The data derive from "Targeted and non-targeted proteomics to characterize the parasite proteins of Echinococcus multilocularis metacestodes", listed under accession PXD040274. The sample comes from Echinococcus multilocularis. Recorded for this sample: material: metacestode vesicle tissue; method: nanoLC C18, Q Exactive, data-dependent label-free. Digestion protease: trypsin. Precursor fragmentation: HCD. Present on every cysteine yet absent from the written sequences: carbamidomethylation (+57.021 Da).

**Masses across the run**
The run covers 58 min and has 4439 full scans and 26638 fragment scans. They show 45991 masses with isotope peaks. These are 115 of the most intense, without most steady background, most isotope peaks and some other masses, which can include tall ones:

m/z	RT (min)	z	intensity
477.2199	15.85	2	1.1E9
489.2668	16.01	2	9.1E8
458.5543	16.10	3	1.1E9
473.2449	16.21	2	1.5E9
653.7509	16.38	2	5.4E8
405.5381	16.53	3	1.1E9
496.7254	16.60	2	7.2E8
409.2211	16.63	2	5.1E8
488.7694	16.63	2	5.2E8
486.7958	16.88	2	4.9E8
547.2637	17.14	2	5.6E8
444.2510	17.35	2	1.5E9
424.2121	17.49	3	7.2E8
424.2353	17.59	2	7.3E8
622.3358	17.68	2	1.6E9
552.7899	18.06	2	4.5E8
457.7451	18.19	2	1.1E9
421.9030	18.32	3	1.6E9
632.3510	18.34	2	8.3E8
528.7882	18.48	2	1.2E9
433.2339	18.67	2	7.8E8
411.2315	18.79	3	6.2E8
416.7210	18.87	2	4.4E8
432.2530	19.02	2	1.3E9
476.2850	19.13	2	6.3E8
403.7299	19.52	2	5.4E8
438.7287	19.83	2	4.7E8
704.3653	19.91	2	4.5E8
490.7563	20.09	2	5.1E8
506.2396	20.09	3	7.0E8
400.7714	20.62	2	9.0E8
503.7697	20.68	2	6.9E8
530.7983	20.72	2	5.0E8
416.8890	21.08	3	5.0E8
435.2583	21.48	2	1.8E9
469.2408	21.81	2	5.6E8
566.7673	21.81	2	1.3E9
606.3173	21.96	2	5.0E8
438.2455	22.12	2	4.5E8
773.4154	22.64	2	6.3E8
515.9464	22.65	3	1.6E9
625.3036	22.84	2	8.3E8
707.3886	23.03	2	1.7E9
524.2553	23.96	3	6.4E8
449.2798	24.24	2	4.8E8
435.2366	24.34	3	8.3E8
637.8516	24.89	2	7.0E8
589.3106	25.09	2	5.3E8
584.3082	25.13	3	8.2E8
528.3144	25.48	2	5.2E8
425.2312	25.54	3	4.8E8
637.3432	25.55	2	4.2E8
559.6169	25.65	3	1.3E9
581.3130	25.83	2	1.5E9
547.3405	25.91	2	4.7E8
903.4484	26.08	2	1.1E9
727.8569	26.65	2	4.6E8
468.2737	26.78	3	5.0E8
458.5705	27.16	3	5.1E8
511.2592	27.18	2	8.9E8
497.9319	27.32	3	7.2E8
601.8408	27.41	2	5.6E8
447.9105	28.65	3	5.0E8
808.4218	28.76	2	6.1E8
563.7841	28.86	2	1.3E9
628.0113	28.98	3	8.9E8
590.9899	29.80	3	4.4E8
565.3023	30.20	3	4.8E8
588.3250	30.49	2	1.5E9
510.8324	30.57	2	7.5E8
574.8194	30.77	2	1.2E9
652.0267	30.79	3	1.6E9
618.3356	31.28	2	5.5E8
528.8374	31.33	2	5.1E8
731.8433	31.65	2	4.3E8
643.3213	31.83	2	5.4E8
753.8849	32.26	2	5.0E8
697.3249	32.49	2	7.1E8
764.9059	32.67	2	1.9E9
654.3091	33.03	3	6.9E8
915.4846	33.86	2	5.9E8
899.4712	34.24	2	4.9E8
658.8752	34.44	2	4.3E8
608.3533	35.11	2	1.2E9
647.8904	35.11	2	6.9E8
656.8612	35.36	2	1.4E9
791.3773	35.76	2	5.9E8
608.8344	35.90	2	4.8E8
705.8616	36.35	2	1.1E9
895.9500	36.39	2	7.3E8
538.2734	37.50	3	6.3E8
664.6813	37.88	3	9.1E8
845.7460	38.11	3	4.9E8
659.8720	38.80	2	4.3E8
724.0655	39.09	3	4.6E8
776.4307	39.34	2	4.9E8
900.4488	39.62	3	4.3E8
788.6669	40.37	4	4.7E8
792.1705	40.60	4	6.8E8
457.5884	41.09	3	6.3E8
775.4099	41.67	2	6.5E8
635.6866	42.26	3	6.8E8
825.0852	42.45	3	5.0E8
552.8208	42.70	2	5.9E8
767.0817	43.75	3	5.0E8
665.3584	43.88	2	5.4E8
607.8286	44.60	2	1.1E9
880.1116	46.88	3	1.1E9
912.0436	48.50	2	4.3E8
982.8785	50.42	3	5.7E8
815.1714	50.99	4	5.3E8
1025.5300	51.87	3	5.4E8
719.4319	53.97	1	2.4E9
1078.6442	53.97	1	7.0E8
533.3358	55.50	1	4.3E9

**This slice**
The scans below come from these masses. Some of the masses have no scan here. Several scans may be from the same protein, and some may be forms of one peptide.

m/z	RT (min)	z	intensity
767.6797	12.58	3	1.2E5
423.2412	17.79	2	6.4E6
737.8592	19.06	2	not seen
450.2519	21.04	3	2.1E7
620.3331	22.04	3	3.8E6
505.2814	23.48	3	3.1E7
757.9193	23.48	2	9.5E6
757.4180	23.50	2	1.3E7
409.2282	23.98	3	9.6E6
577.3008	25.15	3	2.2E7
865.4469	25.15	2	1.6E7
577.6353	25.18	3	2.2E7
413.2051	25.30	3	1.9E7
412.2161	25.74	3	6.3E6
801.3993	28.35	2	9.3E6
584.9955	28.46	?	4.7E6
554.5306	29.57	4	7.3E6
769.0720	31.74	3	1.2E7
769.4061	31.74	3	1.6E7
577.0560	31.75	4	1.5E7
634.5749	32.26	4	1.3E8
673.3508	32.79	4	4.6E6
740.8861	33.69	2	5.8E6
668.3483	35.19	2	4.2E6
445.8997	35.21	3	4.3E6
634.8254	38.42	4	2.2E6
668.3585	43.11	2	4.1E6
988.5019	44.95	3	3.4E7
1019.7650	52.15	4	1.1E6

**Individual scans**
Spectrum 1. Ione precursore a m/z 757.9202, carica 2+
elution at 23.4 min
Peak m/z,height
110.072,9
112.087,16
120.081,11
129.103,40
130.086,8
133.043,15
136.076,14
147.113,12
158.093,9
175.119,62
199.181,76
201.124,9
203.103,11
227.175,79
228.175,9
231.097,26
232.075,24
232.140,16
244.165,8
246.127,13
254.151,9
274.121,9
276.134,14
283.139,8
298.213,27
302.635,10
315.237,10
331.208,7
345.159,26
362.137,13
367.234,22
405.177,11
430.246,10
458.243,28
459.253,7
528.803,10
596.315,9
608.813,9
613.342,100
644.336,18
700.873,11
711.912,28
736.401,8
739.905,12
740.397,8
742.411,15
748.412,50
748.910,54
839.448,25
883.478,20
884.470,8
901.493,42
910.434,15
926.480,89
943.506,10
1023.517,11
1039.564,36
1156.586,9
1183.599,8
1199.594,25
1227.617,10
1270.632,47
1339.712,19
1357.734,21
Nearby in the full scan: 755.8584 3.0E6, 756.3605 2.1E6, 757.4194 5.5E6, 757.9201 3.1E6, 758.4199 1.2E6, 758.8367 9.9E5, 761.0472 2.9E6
Call: LLACISSRPGQVGR via the M+1 peak
Estimated probability: 0.99
Protein: 40S ribosomal protein S8 (EmuJ_000331100, A0A068XZQ3)
Fragment annotation: 112.087: imm R-NH3, 133.043: imm C(cam), 158.093: y1-NH3, 175.119: y1, 199.181: a2, 201.124: IS internal, 227.175: b2, 232.075: AC internal, 232.140: y2, 246.127: CI-CO internal, 274.121: CI internal, 283.139: PGQ internal, 298.213: b3, 331.208: y3, 345.159: LAC internal, 430.246: a4, 458.243: b4, 528.803: y10(2+), 596.315: y6-NH3, 608.813: y11(2+), 613.342: y6, 644.336: y12(2+), 700.873: y13(2+), 748.412: prec-H2O(2+), 748.910: prec-NH3(2+), 839.448: y8-NH3, 883.478: b8-H2O, 884.470: b8-NH3, 901.493: b8, 926.480: y9-NH3, 943.506: y9, 1039.564: y10-NH3, 1199.594: y11-NH3, 1270.632: y12-NH3, 1339.712: b13

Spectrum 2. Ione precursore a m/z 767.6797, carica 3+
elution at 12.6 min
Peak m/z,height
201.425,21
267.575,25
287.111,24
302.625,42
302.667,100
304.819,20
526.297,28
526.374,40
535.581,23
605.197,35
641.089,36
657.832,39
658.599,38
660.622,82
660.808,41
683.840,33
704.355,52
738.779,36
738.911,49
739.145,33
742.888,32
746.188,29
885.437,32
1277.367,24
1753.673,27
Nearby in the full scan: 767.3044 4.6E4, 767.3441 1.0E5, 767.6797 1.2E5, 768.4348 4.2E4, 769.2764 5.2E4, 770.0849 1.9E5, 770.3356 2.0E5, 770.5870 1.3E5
Call: no reliable match

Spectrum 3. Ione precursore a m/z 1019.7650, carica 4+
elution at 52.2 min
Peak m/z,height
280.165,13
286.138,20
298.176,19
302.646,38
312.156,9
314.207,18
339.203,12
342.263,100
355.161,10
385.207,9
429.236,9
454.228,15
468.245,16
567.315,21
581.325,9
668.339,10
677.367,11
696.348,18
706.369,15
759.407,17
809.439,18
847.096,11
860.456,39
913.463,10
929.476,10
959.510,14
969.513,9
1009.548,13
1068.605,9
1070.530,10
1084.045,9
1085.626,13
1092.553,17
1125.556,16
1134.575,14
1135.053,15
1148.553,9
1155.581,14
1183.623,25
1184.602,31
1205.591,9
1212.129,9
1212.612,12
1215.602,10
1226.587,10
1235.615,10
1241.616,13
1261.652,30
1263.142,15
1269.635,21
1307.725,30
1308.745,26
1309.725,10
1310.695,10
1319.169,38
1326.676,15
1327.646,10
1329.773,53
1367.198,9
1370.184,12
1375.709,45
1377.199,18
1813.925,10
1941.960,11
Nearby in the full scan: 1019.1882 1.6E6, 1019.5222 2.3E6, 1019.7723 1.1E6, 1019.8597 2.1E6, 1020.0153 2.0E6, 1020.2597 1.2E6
Call: GKLEELN(deam)QLFDEIEGFENLLHDAVSFQVTGANKVDR
Estimated probability: 0.20
Lower-ranked matches: GKLEELNQ(deam)LFDEIEGFENLLHDAVSFQVTGANKVDR [0.10]; GKLEELNQLFDEIEGFENLLHDAVSFQ(deam)VTGANKVDR [0.10]; none of these [0.60]
Protein: Epidermal growth factor receptor kinase (EmuJ_000203000, A0A087W156), if the peptide is right
Fragment annotation for the leading candidate: 759.407: y7, 860.456: y8, 913.463: b8, 959.510: y9, 1125.556: b30(3+), 1226.587: b21-H2O(2+), 1235.615: b21(2+)

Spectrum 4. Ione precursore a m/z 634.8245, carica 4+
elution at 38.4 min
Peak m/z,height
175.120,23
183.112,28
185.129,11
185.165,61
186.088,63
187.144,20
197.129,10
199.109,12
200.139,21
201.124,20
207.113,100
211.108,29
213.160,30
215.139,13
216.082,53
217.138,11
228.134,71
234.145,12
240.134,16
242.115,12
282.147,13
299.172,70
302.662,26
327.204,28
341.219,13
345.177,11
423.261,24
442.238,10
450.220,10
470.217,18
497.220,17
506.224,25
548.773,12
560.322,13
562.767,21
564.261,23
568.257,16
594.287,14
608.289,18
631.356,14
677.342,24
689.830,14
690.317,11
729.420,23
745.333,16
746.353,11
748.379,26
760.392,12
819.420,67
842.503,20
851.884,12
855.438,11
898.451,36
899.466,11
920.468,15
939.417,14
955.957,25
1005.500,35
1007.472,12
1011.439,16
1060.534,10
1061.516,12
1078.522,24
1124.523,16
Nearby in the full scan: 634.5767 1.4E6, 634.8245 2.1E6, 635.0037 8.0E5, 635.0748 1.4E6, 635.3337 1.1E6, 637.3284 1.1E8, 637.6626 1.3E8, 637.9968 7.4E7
Call: NAIVQVDSAPFRQWYEAHYLK via the M+1 peak
Estimated probability: 0.55
Lower-ranked matches: NAIVQ(deam)VDSAPFRQWYEAHYLK [0.35]
Protein: 40S ribosomal protein S8 (EmuJ_000331100, A0A068XZQ3)
Fragment annotation for the leading candidate: 186.088: b2, 282.147: b3-NH3, 299.172: b3, 327.204: VQV internal, 341.219: IVQ internal, 423.261: y3, 560.322: y4, 631.356: y5, 760.392: y6, 819.420: y12(2+), 898.451: b9, 955.957: y15(2+), 1005.500: y16(2+), 1060.534: y17-H2O(2+)

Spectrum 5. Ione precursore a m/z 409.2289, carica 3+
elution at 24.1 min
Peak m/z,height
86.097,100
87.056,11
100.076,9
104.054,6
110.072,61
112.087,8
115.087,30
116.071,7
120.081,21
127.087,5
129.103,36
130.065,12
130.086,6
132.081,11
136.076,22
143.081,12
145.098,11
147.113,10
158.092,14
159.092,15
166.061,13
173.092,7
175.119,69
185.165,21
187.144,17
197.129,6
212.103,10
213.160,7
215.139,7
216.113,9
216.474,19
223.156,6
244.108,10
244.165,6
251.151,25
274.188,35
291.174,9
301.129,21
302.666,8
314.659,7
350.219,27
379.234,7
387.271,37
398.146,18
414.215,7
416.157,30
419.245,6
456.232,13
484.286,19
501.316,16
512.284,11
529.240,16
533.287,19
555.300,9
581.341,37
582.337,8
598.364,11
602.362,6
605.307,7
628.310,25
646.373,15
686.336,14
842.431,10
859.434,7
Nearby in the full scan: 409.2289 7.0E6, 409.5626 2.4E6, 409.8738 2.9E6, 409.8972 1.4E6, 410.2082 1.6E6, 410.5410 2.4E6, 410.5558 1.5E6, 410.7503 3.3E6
Call: VIHYDPNLVR
Estimated probability: 0.99
Protein: Epidermal growth factor receptor kinase (EmuJ_000203000, A0A087W156)
Fragment annotation: 86.097: imm L/I, 87.056: imm N, 110.072: imm H, 112.087: imm R-NH3, 136.076: imm Y, 158.092: y1-NH3, 175.119: y1, 185.165: a2, 212.103: PN internal, 213.160: b2, 223.156: IH-CO internal, 251.151: IH internal, 274.188: y2, 291.174: y5-NH3(2+), 301.129: HY internal, 314.659: b5(2+), 350.219: b3, 387.271: y3, 414.215: IHY internal, 416.157: HYD internal, 484.286: y4-NH3, 501.316: y4, 529.240: IHYD internal, 581.341: y5-NH3, 598.364: y5, 628.310: b5, 859.434: y7-NH3

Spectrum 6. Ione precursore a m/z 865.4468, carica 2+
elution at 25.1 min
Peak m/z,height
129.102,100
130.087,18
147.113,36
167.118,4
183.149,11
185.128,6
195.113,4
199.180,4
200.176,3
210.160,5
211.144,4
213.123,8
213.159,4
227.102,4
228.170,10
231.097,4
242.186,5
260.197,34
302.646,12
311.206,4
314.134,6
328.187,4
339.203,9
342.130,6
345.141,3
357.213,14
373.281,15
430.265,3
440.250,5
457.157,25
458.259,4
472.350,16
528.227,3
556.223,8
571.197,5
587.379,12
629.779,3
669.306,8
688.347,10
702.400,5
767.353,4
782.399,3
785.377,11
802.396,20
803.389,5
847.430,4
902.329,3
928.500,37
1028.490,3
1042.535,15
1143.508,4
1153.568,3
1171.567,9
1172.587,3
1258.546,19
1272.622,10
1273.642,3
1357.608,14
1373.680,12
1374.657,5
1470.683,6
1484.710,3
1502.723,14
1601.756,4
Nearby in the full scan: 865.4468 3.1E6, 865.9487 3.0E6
Call: KVETTENPEDDVLLK
Estimated probability: 0.99
Protein: 40S ribosomal protein S8 (EmuJ_000331100, A0A068XZQ3)
Fragment annotation: 129.102: y1-H2O, 130.087: y1-NH3, 147.113: y1, 200.176: a2, 210.160: b2-H2O, 211.144: b2-NH3, 213.159: VL internal, 227.102: PE internal, 228.170: b2, 231.097: ET internal, 242.186: y2-H2O, 260.197: y2, 328.187: DVL internal, 339.203: b3-H2O, 342.130: PED internal, 345.141: TEN internal, 357.213: b3, 373.281: y3, 430.265: a4, 440.250: b4-H2O, 457.157: PEDD internal, 458.259: b4, 472.350: y4, 556.223: PEDDV internal, 587.379: y5, 629.779: b11(2+), 669.306: PEDDVL internal, 688.347: b6, 702.400: y6, 785.377: b7-NH3, 802.396: b7, 928.500: y8, 1028.490: b9, 1042.535: y9, 1143.508: b10, 1153.568: y10-H2O, 1171.567: y10, 1258.546: b11, 1272.622: y11, 1357.608: b12, 1373.680: y12, 1470.683: b13, 1484.710: y13-H2O, 1502.723: y13

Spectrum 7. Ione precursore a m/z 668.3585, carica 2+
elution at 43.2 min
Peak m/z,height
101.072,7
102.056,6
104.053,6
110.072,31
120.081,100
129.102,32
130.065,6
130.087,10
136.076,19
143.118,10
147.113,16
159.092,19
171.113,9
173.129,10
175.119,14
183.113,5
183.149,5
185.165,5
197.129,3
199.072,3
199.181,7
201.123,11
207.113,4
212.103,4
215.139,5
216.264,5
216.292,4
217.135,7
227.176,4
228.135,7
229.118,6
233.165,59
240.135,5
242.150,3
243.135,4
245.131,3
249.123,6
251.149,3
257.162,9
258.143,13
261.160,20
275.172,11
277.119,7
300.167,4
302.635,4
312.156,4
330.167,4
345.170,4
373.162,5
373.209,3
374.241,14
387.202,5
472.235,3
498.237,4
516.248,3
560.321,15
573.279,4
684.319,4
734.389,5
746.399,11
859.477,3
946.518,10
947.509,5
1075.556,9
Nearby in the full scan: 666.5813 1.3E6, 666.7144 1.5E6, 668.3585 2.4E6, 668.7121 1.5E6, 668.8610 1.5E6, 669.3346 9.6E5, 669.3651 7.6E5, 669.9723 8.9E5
Call: LFESLWWVQK
Estimated probability: 0.99
Protein: Epidermal growth factor receptor kinase (EmuJ_000203000, A0A087W156)
Fragment annotation: 101.072: imm Q, 102.056: imm E, 120.081: imm F, 129.102: y1-H2O, 130.087: y1-NH3, 147.113: y1, 159.092: imm W, 173.129: SL-CO internal, 183.113: SL-H2O internal, 201.123: SL internal, 228.135: VQ internal, 233.165: a2, 249.123: FE-CO internal, 257.162: y2-H2O, 258.143: y2-NH3, 261.160: b2, 275.172: y2, 277.119: FE internal, 312.156: ESL-H2O internal, 330.167: ESL internal, 374.241: y3, 387.202: SLW internal, 472.235: WWV internal, 516.248: ESLW internal, 560.321: y4, 573.279: SLWW internal, 746.399: y5, 859.477: y6, 946.518: y7, 1075.556: y8

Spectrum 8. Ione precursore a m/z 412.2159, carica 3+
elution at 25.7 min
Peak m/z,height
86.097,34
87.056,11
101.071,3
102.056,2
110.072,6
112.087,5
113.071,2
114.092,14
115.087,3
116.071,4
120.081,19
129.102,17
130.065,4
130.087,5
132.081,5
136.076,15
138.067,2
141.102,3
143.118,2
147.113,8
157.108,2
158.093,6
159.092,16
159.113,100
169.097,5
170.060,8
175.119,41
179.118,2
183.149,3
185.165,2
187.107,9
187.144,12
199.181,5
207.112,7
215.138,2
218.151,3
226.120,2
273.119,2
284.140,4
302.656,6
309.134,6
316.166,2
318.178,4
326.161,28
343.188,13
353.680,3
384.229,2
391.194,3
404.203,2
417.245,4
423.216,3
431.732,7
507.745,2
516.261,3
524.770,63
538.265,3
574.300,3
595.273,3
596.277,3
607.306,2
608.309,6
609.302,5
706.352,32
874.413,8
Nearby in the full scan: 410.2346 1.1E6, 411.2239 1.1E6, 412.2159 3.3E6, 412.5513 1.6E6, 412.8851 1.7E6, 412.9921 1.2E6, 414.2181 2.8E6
Call: SVWRPAFTDR
Estimated probability: 0.99
Protein: Epidermal growth factor receptor kinase (EmuJ_000203000, A0A087W156)
Fragment annotation: 112.087: imm R-NH3, 120.081: imm F, 157.108: y1-H2O, 158.093: y1-NH3, 159.092: imm W, 159.113: a2, 169.097: b2-H2O, 175.119: y1, 187.107: b2, 273.119: y2-NH3, 316.166: PAF internal, 343.188: WR internal, 353.680: y6(2+), 391.194: y3, 423.216: y7-NH3(2+), 431.732: y7(2+), 516.261: y8-NH3(2+), 524.770: y8(2+), 538.265: y4, 574.300: y9(2+), 609.302: y5, 706.352: y6

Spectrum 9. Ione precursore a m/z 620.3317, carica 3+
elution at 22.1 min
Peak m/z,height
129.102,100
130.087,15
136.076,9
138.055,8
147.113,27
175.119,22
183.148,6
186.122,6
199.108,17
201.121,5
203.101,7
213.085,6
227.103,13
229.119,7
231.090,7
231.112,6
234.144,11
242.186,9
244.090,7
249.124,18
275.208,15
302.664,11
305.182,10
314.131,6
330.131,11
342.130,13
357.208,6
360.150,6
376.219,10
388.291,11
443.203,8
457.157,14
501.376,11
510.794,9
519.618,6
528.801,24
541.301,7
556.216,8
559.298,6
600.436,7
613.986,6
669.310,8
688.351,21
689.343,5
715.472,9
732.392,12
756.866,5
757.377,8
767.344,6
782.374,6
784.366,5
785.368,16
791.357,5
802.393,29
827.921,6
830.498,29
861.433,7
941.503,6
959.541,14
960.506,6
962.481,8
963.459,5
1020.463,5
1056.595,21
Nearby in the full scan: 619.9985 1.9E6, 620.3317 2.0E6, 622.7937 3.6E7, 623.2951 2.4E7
Call: KVETTENPEDDVLLKK via the M+1 peak
Estimated probability: 0.99
Protein: 40S ribosomal protein S8 (EmuJ_000331100, A0A068XZQ3)
Fragment annotation: 129.102: y1-H2O, 130.087: y1-NH3, 147.113: y1, 275.208: y2, 330.131: DDV internal, 342.130: PED internal, 388.291: y3, 457.157: PEDD internal, 501.376: y4, 528.801: y9(2+), 541.301: b5-H2O, 669.310: PEDDVL internal, 688.351: b6, 715.472: y6, 785.368: b7-NH3, 802.393: b7, 830.498: y7, 959.541: y8, 1056.595: y9

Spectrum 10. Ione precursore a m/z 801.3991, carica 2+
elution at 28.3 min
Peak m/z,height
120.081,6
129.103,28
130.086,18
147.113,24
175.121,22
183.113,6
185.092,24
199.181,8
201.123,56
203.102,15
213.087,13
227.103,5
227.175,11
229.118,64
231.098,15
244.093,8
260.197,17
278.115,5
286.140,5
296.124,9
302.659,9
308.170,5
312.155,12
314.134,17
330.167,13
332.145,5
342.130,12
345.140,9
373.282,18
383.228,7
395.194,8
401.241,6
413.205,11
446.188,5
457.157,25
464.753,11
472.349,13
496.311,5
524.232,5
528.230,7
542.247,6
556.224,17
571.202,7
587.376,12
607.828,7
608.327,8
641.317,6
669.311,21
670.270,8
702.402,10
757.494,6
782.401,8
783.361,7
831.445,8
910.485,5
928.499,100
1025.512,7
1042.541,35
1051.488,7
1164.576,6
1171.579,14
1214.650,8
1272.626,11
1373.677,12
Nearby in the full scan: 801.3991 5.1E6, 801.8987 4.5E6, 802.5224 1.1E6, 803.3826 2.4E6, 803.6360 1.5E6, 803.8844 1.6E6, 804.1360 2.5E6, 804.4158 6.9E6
Relative to scan 6, this peptide measures about 128.10 Da lighter. The peaks in common include scan 6's y4, y5, y6, y8, y9, y10, y11 and y12. Shifted by that mass: that scan's b3 to 229.118 (b2 here), b4 to 330.167 (b3 here).
Call: VETTENPEDDVLLK
Estimated probability: 0.99
Protein: 40S ribosomal protein S8 (EmuJ_000331100, A0A068XZQ3)
Fragment annotation: 129.103: y1-H2O, 130.086: y1-NH3, 147.113: y1, 185.092: TT-H2O internal, 199.181: LL-CO internal, 201.123: a2, 203.102: TT internal, 213.087: ET-H2O internal, 227.103: PE internal, 227.175: LL internal, 229.118: b2, 231.098: ET internal, 244.093: EN internal, 260.197: y2, 312.155: b3-H2O, 314.134: ETT-H2O internal, 330.167: b3, 332.145: ETT internal, 342.130: PED internal, 345.140: TEN internal, 373.282: y3, 413.205: b4-H2O, 446.188: TTEN internal, 457.157: PEDD internal, 464.753: y8(2+), 472.349: y4, 542.247: b5-H2O, 556.224: PEDDV internal, 587.376: y5, 669.311: PEDDVL internal, 702.402: y6, 831.445: y7, 910.485: y8-H2O, 928.499: y8, 1025.512: y9-NH3, 1042.541: y9, 1171.579: y10, 1272.626: y11, 1373.677: y12

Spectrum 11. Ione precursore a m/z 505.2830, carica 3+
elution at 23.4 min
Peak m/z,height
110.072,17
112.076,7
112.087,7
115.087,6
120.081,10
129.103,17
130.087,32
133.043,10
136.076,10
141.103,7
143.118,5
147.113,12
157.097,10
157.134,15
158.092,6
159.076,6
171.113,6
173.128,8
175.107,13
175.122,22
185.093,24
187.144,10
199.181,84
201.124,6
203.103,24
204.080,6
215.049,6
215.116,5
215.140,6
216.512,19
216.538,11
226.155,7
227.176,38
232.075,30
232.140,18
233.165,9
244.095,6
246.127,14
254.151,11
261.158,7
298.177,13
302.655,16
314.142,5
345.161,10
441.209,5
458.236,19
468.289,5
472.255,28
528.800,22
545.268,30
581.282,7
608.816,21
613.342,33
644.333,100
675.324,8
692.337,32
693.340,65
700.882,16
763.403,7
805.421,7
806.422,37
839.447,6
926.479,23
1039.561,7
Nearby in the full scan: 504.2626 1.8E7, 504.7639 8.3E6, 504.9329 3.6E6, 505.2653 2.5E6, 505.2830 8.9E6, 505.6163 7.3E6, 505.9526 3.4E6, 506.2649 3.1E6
Call: LLACISSRPGQVGR
Estimated probability: 0.99
Protein: 40S ribosomal protein S8 (EmuJ_000331100, A0A068XZQ3)
Fragment annotation: 112.087: imm R-NH3, 129.103: VG-CO internal, 133.043: imm C(cam), 157.097: VG internal, 158.092: y1-NH3, 173.128: IS-CO internal, 175.122: y1, 199.181: a2, 201.124: IS internal, 204.080: AC-CO internal, 215.116: y2-NH3, 227.176: b2, 232.075: AC internal, 232.140: y2, 345.161: LAC internal, 472.255: y9(2+), 528.800: y10(2+), 608.816: y11(2+), 613.342: y6, 644.333: y12(2+), 700.882: y13(2+), 839.447: y8-NH3, 926.479: y9-NH3, 1039.561: y10-NH3
Likely interfering peptide: TTIFSPEGR, 2+, precursor 504.26. Ions: 203.103: b2, 458.236: y4, 545.268: y5, 692.337: y6, 805.421: y7

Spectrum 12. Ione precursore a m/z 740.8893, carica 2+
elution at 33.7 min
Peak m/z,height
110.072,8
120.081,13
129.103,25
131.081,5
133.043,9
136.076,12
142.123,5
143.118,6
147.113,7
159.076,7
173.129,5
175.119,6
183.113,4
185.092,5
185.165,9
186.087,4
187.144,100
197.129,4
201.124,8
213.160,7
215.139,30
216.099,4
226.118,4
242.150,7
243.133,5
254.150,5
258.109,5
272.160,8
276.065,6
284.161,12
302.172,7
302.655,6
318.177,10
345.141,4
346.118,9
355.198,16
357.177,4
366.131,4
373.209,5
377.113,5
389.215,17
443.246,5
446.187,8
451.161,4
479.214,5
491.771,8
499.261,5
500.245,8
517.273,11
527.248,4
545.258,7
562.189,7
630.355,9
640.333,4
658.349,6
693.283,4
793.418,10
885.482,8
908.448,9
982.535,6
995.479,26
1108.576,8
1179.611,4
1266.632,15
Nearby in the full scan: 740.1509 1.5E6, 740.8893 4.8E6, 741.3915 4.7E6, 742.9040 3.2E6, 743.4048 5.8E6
Call: TISALSDYLQAGNK
Estimated probability: 0.99
Protein: Epidermal growth factor receptor kinase (EmuJ_000203000, A0A087W156)
Fragment annotation: 129.103: y1-H2O, 131.081: SA-CO internal, 136.076: imm Y, 147.113: y1, 159.076: SA internal, 173.129: IS-CO internal, 183.113: IS-H2O internal, 187.144: a2, 197.129: b2-H2O, 201.124: IS internal, 215.139: b2, 242.150: LQ internal, 254.150: ISA-H2O internal, 272.160: ISA internal, 284.161: b3-H2O, 302.172: b3, 318.177: y3, 355.198: b4-H2O, 366.131: SDY internal, 373.209: b4, 389.215: y4, 479.214: LSDY internal, 500.245: y5-NH3, 517.273: y5, 630.355: y6, 793.418: y7, 908.448: y8, 995.479: y9, 1179.611: y11, 1266.632: y12

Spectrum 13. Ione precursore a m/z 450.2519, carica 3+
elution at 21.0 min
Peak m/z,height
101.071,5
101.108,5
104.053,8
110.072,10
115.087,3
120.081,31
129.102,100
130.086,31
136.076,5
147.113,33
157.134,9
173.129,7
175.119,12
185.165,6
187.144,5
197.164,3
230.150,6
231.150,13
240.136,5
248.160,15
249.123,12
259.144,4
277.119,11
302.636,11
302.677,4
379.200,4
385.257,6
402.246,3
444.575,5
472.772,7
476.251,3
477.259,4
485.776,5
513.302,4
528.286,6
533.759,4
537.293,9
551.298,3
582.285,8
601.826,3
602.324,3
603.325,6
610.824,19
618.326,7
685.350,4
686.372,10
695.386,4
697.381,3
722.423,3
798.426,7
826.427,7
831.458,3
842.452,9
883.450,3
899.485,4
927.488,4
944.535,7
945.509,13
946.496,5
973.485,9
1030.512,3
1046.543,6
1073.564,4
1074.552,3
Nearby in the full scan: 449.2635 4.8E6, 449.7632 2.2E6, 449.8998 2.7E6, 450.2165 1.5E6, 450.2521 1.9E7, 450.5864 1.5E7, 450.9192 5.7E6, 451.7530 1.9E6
Call: KFELGRPAAMTK
Estimated probability: 0.99
Protein: 40S ribosomal protein S8 (EmuJ_000331100, A0A068XZQ3)
Fragment annotation: 101.108: a1, 104.053: imm M, 120.081: imm F, 129.102: y1-H2O, 130.086: y1-NH3, 147.113: y1, 230.150: y2-H2O, 240.136: PAA internal, 248.160: y2, 259.144: b2-NH3, 379.200: y3, 444.575: prec-NH3(3+), 472.772: y9(2+), 477.259: b9-NH3(2+), 485.776: b9(2+), 528.286: y10-H2O(2+), 537.293: y10(2+), 551.298: b10(2+), 601.826: b11(2+), 602.324: b11(2+) M+1, 610.824: y11(2+), 618.326: y6, 831.458: y8, 944.535: y9, 1073.564: y10

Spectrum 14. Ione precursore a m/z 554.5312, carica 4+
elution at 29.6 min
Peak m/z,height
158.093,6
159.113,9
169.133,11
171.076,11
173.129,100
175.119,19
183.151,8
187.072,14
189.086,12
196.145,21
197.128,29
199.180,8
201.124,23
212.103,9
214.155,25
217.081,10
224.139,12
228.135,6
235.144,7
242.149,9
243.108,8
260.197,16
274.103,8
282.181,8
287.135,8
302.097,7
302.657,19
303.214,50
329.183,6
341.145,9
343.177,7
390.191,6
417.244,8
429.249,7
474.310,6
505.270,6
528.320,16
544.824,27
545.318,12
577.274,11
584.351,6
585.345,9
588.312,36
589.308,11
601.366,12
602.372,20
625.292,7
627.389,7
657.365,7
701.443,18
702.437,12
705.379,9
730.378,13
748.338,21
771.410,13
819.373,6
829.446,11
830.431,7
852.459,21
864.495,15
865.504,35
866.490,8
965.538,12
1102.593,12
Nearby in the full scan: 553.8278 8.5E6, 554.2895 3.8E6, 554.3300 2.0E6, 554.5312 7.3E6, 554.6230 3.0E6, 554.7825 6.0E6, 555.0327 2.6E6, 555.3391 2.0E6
Call: TVTDGEAPNEVHIFSLSDKR
Estimated probability: 0.90
Protein: Epidermal growth factor receptor kinase (EmuJ_000203000, A0A087W156)
Fragment annotation: 158.093: y1-NH3, 173.129: a2, 175.119: y1, 201.124: b2, 274.103: TDG internal, 302.097: DGE internal, 303.214: y2, 341.145: PNE internal, 505.270: y4, 577.274: PNEVH internal, 705.379: y6, 771.410: y13(2+), 852.459: y7, 965.538: y8, 1102.593: y9

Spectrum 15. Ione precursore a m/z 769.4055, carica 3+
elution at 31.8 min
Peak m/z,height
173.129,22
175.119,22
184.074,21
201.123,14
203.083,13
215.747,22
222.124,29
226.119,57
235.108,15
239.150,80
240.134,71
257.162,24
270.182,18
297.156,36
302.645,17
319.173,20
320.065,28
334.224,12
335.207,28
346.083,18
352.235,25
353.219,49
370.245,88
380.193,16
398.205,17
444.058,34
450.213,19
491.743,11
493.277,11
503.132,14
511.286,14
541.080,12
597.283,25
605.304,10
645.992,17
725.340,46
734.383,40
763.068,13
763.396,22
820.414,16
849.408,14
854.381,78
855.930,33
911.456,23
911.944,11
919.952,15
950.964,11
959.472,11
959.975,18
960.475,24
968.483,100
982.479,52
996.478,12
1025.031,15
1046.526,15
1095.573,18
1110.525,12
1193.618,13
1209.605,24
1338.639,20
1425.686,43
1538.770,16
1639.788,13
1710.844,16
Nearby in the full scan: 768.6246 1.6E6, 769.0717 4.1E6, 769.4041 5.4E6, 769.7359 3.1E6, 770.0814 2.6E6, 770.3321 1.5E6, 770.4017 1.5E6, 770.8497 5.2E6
Call: QKLPQATLSENLKEQFMSGR via the M+1 peak
Estimated probability: 0.99
Protein: 40S ribosomal protein S8 (EmuJ_000331100, A0A068XZQ3)
Fragment annotation: 173.129: LS-CO internal, 175.119: y1, 201.123: LS internal, 226.119: PQ internal, 239.150: b2-H2O, 240.134: b2-NH3, 257.162: b2, 297.156: PQA internal, 319.173: y3, 352.235: b3-H2O, 353.219: b3-NH3, 370.245: b3, 398.205: PQAT internal, 450.213: y4, 491.743: y8(2+), 511.286: PQATL internal, 597.283: y5, 605.304: y10(2+), 645.992: y17(3+), 725.340: y6, 763.068: prec-H2O(3+), 763.396: prec-NH3(3+), 820.414: y14(2+), 854.381: y7, 855.930: y15(2+), 911.456: y16-NH3(2+), 919.952: y16(2+), 959.472: y17-H2O(2+), 959.975: y17-NH3(2+), 960.475: y17-NH3(2+) M+1, 968.483: y17(2+), 982.479: y8, 1025.031: y18(2+), 1095.573: y9, 1193.618: b11-NH3, 1209.605: y10, 1338.639: y11, 1425.686: y12, 1538.770: y13, 1639.788: y14, 1710.844: y15

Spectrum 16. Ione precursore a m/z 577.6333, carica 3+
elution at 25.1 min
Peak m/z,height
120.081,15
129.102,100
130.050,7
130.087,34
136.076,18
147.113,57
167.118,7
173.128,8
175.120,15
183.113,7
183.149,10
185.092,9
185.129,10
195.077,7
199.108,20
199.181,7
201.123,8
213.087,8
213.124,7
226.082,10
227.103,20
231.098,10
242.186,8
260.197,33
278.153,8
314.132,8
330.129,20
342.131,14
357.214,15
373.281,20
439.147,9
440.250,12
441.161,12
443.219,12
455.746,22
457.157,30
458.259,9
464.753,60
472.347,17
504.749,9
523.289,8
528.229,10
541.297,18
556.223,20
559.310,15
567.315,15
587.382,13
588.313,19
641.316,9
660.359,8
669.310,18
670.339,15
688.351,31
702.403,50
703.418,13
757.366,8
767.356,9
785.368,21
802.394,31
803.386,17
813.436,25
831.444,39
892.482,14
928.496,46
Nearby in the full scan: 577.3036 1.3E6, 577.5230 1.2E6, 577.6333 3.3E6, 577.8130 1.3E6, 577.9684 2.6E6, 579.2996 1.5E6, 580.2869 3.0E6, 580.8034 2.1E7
Call: KVETTENPEDDVLLK via the M+1 peak
Estimated probability: 0.99
Protein: 40S ribosomal protein S8 (EmuJ_000331100, A0A068XZQ3)
Fragment annotation: 129.102: y1-H2O, 130.087: y1-NH3, 147.113: y1, 199.108: PE-CO internal, 213.087: ET-H2O internal, 227.103: PE internal, 231.098: ET internal, 242.186: y2-H2O, 260.197: y2, 330.129: DDV internal, 342.131: PED internal, 357.214: b3, 373.281: y3, 440.250: b4-H2O, 455.746: y8-H2O(2+), 457.157: PEDD internal, 458.259: b4, 464.753: y8(2+), 472.347: y4, 541.297: b5-H2O, 556.223: PEDDV internal, 559.310: b5, 587.382: y5, 660.359: a6, 669.310: PEDDVL internal, 670.339: b6-H2O, 688.351: b6, 702.403: y6, 785.368: b7-NH3, 802.394: b7, 813.436: y7-H2O, 831.444: y7, 928.496: y8

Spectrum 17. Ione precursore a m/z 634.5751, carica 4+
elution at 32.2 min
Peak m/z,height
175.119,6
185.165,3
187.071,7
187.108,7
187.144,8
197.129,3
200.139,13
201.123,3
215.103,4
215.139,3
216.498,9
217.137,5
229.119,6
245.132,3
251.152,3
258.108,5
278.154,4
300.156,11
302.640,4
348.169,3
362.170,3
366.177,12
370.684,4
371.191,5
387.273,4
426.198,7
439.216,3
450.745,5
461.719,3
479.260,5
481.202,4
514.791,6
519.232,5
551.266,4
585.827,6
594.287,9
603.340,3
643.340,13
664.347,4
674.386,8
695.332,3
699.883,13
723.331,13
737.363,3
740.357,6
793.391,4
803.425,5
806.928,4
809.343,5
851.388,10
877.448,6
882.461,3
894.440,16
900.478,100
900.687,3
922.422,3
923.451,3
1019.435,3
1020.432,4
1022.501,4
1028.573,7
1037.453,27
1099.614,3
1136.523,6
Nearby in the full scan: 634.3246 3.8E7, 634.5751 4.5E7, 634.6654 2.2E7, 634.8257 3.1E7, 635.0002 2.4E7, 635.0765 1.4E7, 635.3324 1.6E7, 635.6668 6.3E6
Call: no peptide assigned

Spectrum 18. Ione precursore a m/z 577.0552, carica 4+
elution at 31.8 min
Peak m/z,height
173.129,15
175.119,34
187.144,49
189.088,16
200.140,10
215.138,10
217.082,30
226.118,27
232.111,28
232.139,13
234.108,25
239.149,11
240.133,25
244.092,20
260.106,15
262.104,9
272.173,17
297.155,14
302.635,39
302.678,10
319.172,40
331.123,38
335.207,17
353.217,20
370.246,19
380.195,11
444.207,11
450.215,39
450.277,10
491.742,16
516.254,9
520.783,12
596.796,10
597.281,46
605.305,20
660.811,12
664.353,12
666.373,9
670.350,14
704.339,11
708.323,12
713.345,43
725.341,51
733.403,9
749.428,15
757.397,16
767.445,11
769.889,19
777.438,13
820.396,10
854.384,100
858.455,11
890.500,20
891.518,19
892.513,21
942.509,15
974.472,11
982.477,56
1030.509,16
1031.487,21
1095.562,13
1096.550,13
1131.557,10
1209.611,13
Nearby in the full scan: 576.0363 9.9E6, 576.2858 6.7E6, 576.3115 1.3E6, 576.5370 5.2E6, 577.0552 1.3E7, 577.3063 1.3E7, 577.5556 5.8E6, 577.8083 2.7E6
Call: QKLPQATLSENLKEQFMSGR
Estimated probability: 0.99
Protein: 40S ribosomal protein S8 (EmuJ_000331100, A0A068XZQ3)
Fragment annotation: 175.119: y1, 187.144: TL-CO internal, 189.088: SE-CO internal, 215.138: TL internal, 217.082: SE internal, 226.118: PQ internal, 232.139: y2, 239.149: b2-H2O, 240.133: b2-NH3, 244.092: EN internal, 297.155: PQA internal, 319.172: y3, 331.123: SEN internal, 353.217: b3-NH3, 370.246: b3, 444.207: LSEN internal, 450.215: y4, 450.277: b4-NH3, 491.742: y8(2+), 596.796: y10-NH3(2+), 597.281: y5, 605.305: y10(2+), 704.339: y12-H2O(2+), 713.345: y12(2+), 725.341: y6, 749.428: b7-H2O, 767.445: b7, 769.889: y13(2+), 854.384: y7, 982.477: y8, 1095.562: y9, 1209.611: y10

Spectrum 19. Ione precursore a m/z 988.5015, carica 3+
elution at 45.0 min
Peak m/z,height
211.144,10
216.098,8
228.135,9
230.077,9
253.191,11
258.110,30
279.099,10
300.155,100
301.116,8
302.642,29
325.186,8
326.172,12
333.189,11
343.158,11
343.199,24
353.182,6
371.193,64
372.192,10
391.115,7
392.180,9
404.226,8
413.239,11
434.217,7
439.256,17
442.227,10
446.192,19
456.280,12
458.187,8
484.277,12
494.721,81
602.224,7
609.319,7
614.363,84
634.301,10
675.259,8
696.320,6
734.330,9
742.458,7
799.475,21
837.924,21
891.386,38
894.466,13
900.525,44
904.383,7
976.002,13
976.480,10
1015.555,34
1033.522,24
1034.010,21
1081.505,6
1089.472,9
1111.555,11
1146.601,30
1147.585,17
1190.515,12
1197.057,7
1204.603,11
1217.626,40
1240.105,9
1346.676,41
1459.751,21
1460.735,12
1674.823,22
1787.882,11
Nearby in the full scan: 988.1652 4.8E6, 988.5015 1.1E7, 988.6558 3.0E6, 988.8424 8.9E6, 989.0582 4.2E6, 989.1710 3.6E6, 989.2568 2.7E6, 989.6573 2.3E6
Call: none found

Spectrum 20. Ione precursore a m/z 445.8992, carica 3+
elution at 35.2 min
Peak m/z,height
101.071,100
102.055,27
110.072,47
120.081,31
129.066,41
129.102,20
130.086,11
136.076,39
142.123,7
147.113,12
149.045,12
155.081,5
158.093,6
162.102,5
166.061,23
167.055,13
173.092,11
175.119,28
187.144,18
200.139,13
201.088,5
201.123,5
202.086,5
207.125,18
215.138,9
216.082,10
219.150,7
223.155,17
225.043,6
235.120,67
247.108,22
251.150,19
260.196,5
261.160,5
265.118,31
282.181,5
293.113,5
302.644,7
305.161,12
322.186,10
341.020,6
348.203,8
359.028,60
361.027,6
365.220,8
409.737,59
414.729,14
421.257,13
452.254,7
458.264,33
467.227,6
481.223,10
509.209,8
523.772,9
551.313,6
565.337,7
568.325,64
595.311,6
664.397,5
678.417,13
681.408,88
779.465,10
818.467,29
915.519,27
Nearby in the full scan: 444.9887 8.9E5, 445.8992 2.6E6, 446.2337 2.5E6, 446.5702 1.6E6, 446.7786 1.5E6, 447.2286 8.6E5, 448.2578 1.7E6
Call: GAEYPHLFVFR
Estimated probability: 0.99
Protein: Epidermal growth factor receptor kinase (EmuJ_000203000, A0A087W156)
Fragment annotation: 101.071: a2, 102.055: imm E, 110.072: imm H, 120.081: imm F, 129.066: b2, 136.076: imm Y, 158.093: y1-NH3, 173.092: AE-CO internal, 175.119: y1, 201.088: AE internal, 207.125: PH-CO internal, 223.155: HL-CO internal, 235.120: PH internal, 251.150: HL internal, 261.160: LF internal, 265.118: EY-CO internal, 293.113: EY internal, 305.161: y2-NH3, 322.186: y2, 348.203: PHL internal, 409.737: y6(2+), 421.257: y3, 458.264: y7(2+), 568.325: y4, 595.311: y9-H2O(2+), 681.408: y5, 818.467: y6, 915.519: y7
Likely interfering peptide: ITLLSFAK, 2+, precursor 446.78. Ions: 147.113: y1, 215.138: b2, 365.220: y3, 452.254: y4, 565.337: y5, 678.417: y6, 779.465: y7

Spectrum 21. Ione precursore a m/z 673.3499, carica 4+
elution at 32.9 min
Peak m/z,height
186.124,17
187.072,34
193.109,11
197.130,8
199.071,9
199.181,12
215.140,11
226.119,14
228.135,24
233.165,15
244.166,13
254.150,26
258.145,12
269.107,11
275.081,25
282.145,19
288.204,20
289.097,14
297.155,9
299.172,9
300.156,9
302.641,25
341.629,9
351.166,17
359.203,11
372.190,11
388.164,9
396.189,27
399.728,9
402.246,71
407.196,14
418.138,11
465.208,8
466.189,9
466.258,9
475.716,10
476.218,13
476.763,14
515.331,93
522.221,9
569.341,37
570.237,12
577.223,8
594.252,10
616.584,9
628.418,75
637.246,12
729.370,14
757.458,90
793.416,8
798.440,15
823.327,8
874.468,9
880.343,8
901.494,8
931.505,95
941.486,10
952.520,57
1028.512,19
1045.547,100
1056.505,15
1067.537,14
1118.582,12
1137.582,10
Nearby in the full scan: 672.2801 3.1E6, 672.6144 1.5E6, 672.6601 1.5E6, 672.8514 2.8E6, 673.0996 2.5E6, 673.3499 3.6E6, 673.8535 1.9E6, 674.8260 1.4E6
Call: NCINVTADLKDHIKDPGPGELLNR via the M+1 peak
Estimated probability: 0.90
Protein: Epidermal growth factor receptor kinase (EmuJ_000203000, A0A087W156)
Fragment annotation: 275.081: b2, 300.156: ADL internal, 388.164: b3, 399.728: y7(2+), 402.246: y3, 476.763: y9(2+), 515.331: y4, 798.440: y7, 901.494: y16(2+), 952.520: y9, 1067.537: y10

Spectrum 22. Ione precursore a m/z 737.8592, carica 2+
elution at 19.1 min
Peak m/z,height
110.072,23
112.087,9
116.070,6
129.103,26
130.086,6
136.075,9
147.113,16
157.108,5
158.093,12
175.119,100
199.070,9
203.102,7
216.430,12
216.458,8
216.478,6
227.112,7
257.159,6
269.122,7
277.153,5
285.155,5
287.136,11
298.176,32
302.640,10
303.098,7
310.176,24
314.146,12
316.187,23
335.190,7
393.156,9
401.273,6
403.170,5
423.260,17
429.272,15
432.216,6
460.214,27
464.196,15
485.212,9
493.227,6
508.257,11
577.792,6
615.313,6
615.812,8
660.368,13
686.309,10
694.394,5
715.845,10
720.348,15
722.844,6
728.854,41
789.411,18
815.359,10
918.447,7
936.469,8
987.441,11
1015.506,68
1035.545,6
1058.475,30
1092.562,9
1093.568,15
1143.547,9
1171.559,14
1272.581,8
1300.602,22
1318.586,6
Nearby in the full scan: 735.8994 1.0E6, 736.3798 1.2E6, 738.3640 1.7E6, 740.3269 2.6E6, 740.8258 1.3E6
Call: (ac)-SSSRPEETAAIER
Estimated probability: 0.99
Protein: Cell adhesion molecule (EmuJ_000884200, A0A068Y8V0)
Fragment annotation: 112.087: imm R-NH3, 157.108: y1-H2O, 158.093: y1-NH3, 175.119: y1, 199.070: b2-H2O, 287.136: y2-NH3, 460.214: b4, 485.212: b9-H2O(2+), 508.257: y9(2+), 577.792: y10-NH3(2+), 660.368: y6, 686.309: b6, 728.854: prec-H2O(2+), 789.411: y7, 815.359: b7, 918.447: y8, 987.441: b9, 1015.506: y9, 1058.475: b10, 1171.559: b11, 1300.602: b12

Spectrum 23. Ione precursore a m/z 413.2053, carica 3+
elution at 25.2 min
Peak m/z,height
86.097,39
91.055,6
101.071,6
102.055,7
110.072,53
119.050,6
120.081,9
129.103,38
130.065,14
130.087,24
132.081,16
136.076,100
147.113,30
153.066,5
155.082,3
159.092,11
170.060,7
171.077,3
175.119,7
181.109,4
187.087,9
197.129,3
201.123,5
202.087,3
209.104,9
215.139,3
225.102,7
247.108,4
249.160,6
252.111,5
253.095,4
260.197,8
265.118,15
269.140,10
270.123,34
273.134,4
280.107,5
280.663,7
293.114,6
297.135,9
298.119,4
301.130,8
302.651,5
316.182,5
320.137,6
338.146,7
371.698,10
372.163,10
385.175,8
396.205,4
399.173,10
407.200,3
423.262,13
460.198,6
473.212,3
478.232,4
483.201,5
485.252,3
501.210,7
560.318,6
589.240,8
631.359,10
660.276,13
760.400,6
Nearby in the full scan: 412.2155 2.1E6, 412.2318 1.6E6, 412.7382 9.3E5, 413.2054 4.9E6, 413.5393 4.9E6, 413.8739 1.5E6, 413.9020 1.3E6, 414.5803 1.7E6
Call: QWYEAHYLK
Estimated probability: 0.99
Protein: 40S ribosomal protein S8 (EmuJ_000331100, A0A068XZQ3)
Fragment annotation: 86.097: imm L/I, 101.071: a1, 102.055: imm E, 110.072: imm H, 129.103: y1-H2O, 130.087: y1-NH3, 136.076: imm Y, 147.113: y1, 159.092: imm W, 181.109: AH-CO internal, 209.104: AH internal, 260.197: y2, 265.118: YE-CO internal, 273.134: HY-CO internal, 280.663: y4(2+), 293.114: YE internal, 297.135: b2-H2O, 298.119: b2-NH3, 301.130: HY internal, 316.182: y5(2+), 320.137: EAH-H2O internal, 338.146: EAH internal, 371.698: y6-H2O(2+), 399.173: b6-H2O(2+), 407.200: prec-H2O(3+), 423.262: y3, 460.198: b3-H2O, 485.252: AHYL internal, 501.210: YEAH internal, 560.318: y4, 589.240: b4-H2O, 631.359: y5, 660.276: b5-H2O, 760.400: y6

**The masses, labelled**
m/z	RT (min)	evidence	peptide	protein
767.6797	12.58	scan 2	unassigned	-
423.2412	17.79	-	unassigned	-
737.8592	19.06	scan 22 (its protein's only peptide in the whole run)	(ac)-SSSRPEETAAIER	Cell adhesion molecule (A0A068Y8V0) (rests on one peptide)
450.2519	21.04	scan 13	KFELGRPAAMTK	40S ribosomal protein S8 (A0A068XZQ3)
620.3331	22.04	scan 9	KVETTENPEDDVLLKK via the M+1 peak	40S ribosomal protein S8 (A0A068XZQ3)
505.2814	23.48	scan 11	LLACISSRPGQVGR	40S ribosomal protein S8 (A0A068XZQ3)
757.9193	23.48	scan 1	LLACISSRPGQVGR via the M+1 peak	40S ribosomal protein S8 (A0A068XZQ3)
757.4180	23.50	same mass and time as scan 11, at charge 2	LLACISSRPGQVGR	40S ribosomal protein S8 (A0A068XZQ3)
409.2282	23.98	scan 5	VIHYDPNLVR	Epidermal growth factor receptor kinase (A0A087W156)
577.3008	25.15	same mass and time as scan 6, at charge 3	KVETTENPEDDVLLK	40S ribosomal protein S8 (A0A068XZQ3)
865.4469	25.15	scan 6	KVETTENPEDDVLLK	40S ribosomal protein S8 (A0A068XZQ3)
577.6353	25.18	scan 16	KVETTENPEDDVLLK via the M+1 peak	40S ribosomal protein S8 (A0A068XZQ3)
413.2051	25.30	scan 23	QWYEAHYLK	40S ribosomal protein S8 (A0A068XZQ3)
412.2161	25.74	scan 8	SVWRPAFTDR	Epidermal growth factor receptor kinase (A0A087W156)
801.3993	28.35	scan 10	VETTENPEDDVLLK	40S ribosomal protein S8 (A0A068XZQ3)
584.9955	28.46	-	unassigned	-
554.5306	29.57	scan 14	TVTDGEAPNEVHIFSLSDKR	Epidermal growth factor receptor kinase (A0A087W156)
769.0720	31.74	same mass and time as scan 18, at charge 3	QKLPQATLSENLKEQFMSGR	40S ribosomal protein S8 (A0A068XZQ3)
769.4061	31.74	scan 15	QKLPQATLSENLKEQFMSGR via the M+1 peak	40S ribosomal protein S8 (A0A068XZQ3)
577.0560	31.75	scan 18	QKLPQATLSENLKEQFMSGR	40S ribosomal protein S8 (A0A068XZQ3)
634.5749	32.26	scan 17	unassigned	-
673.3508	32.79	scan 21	NCINVTADLKDHIKDPGPGELLNR via the M+1 peak	Epidermal growth factor receptor kinase (A0A087W156)
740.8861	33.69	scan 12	TISALSDYLQAGNK	Epidermal growth factor receptor kinase (A0A087W156)
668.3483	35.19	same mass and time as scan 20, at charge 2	GAEYPHLFVFR	Epidermal growth factor receptor kinase (A0A087W156)
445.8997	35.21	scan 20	GAEYPHLFVFR	Epidermal growth factor receptor kinase (A0A087W156)
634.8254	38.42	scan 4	NAIVQVDSAPFRQWYEAHYLK via the M+1 peak (uncertain)	40S ribosomal protein S8 (A0A068XZQ3)
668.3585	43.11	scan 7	LFESLWWVQK	Epidermal growth factor receptor kinase (A0A087W156)
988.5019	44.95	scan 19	unassigned	-
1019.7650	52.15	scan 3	GKLEELN(deam)QLFDEIEGFENLLHDAVSFQVTGANKVDR (only a guess)	Epidermal growth factor receptor kinase (A0A087W156), if the peptide is right

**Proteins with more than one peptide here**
- Scans 1, 4, 6, 9, 10, 11, 13, 15, 16, 18 and 23: 8 peptides of 40S ribosomal protein S8 (EmuJ_000331100, A0A068XZQ3). These scans cover residues 26-37, 99-119, 130-145 and 158-191 of its 215 residues.
- Scans 5, 7, 8, 12, 14, 20 and 21: 7 peptides of Epidermal growth factor receptor kinase (EmuJ_000203000, A0A087W156). These scans cover residues 84-94, 99-118, 237-270 and 277-310 of its 883 residues. Scan 3 may belong here too.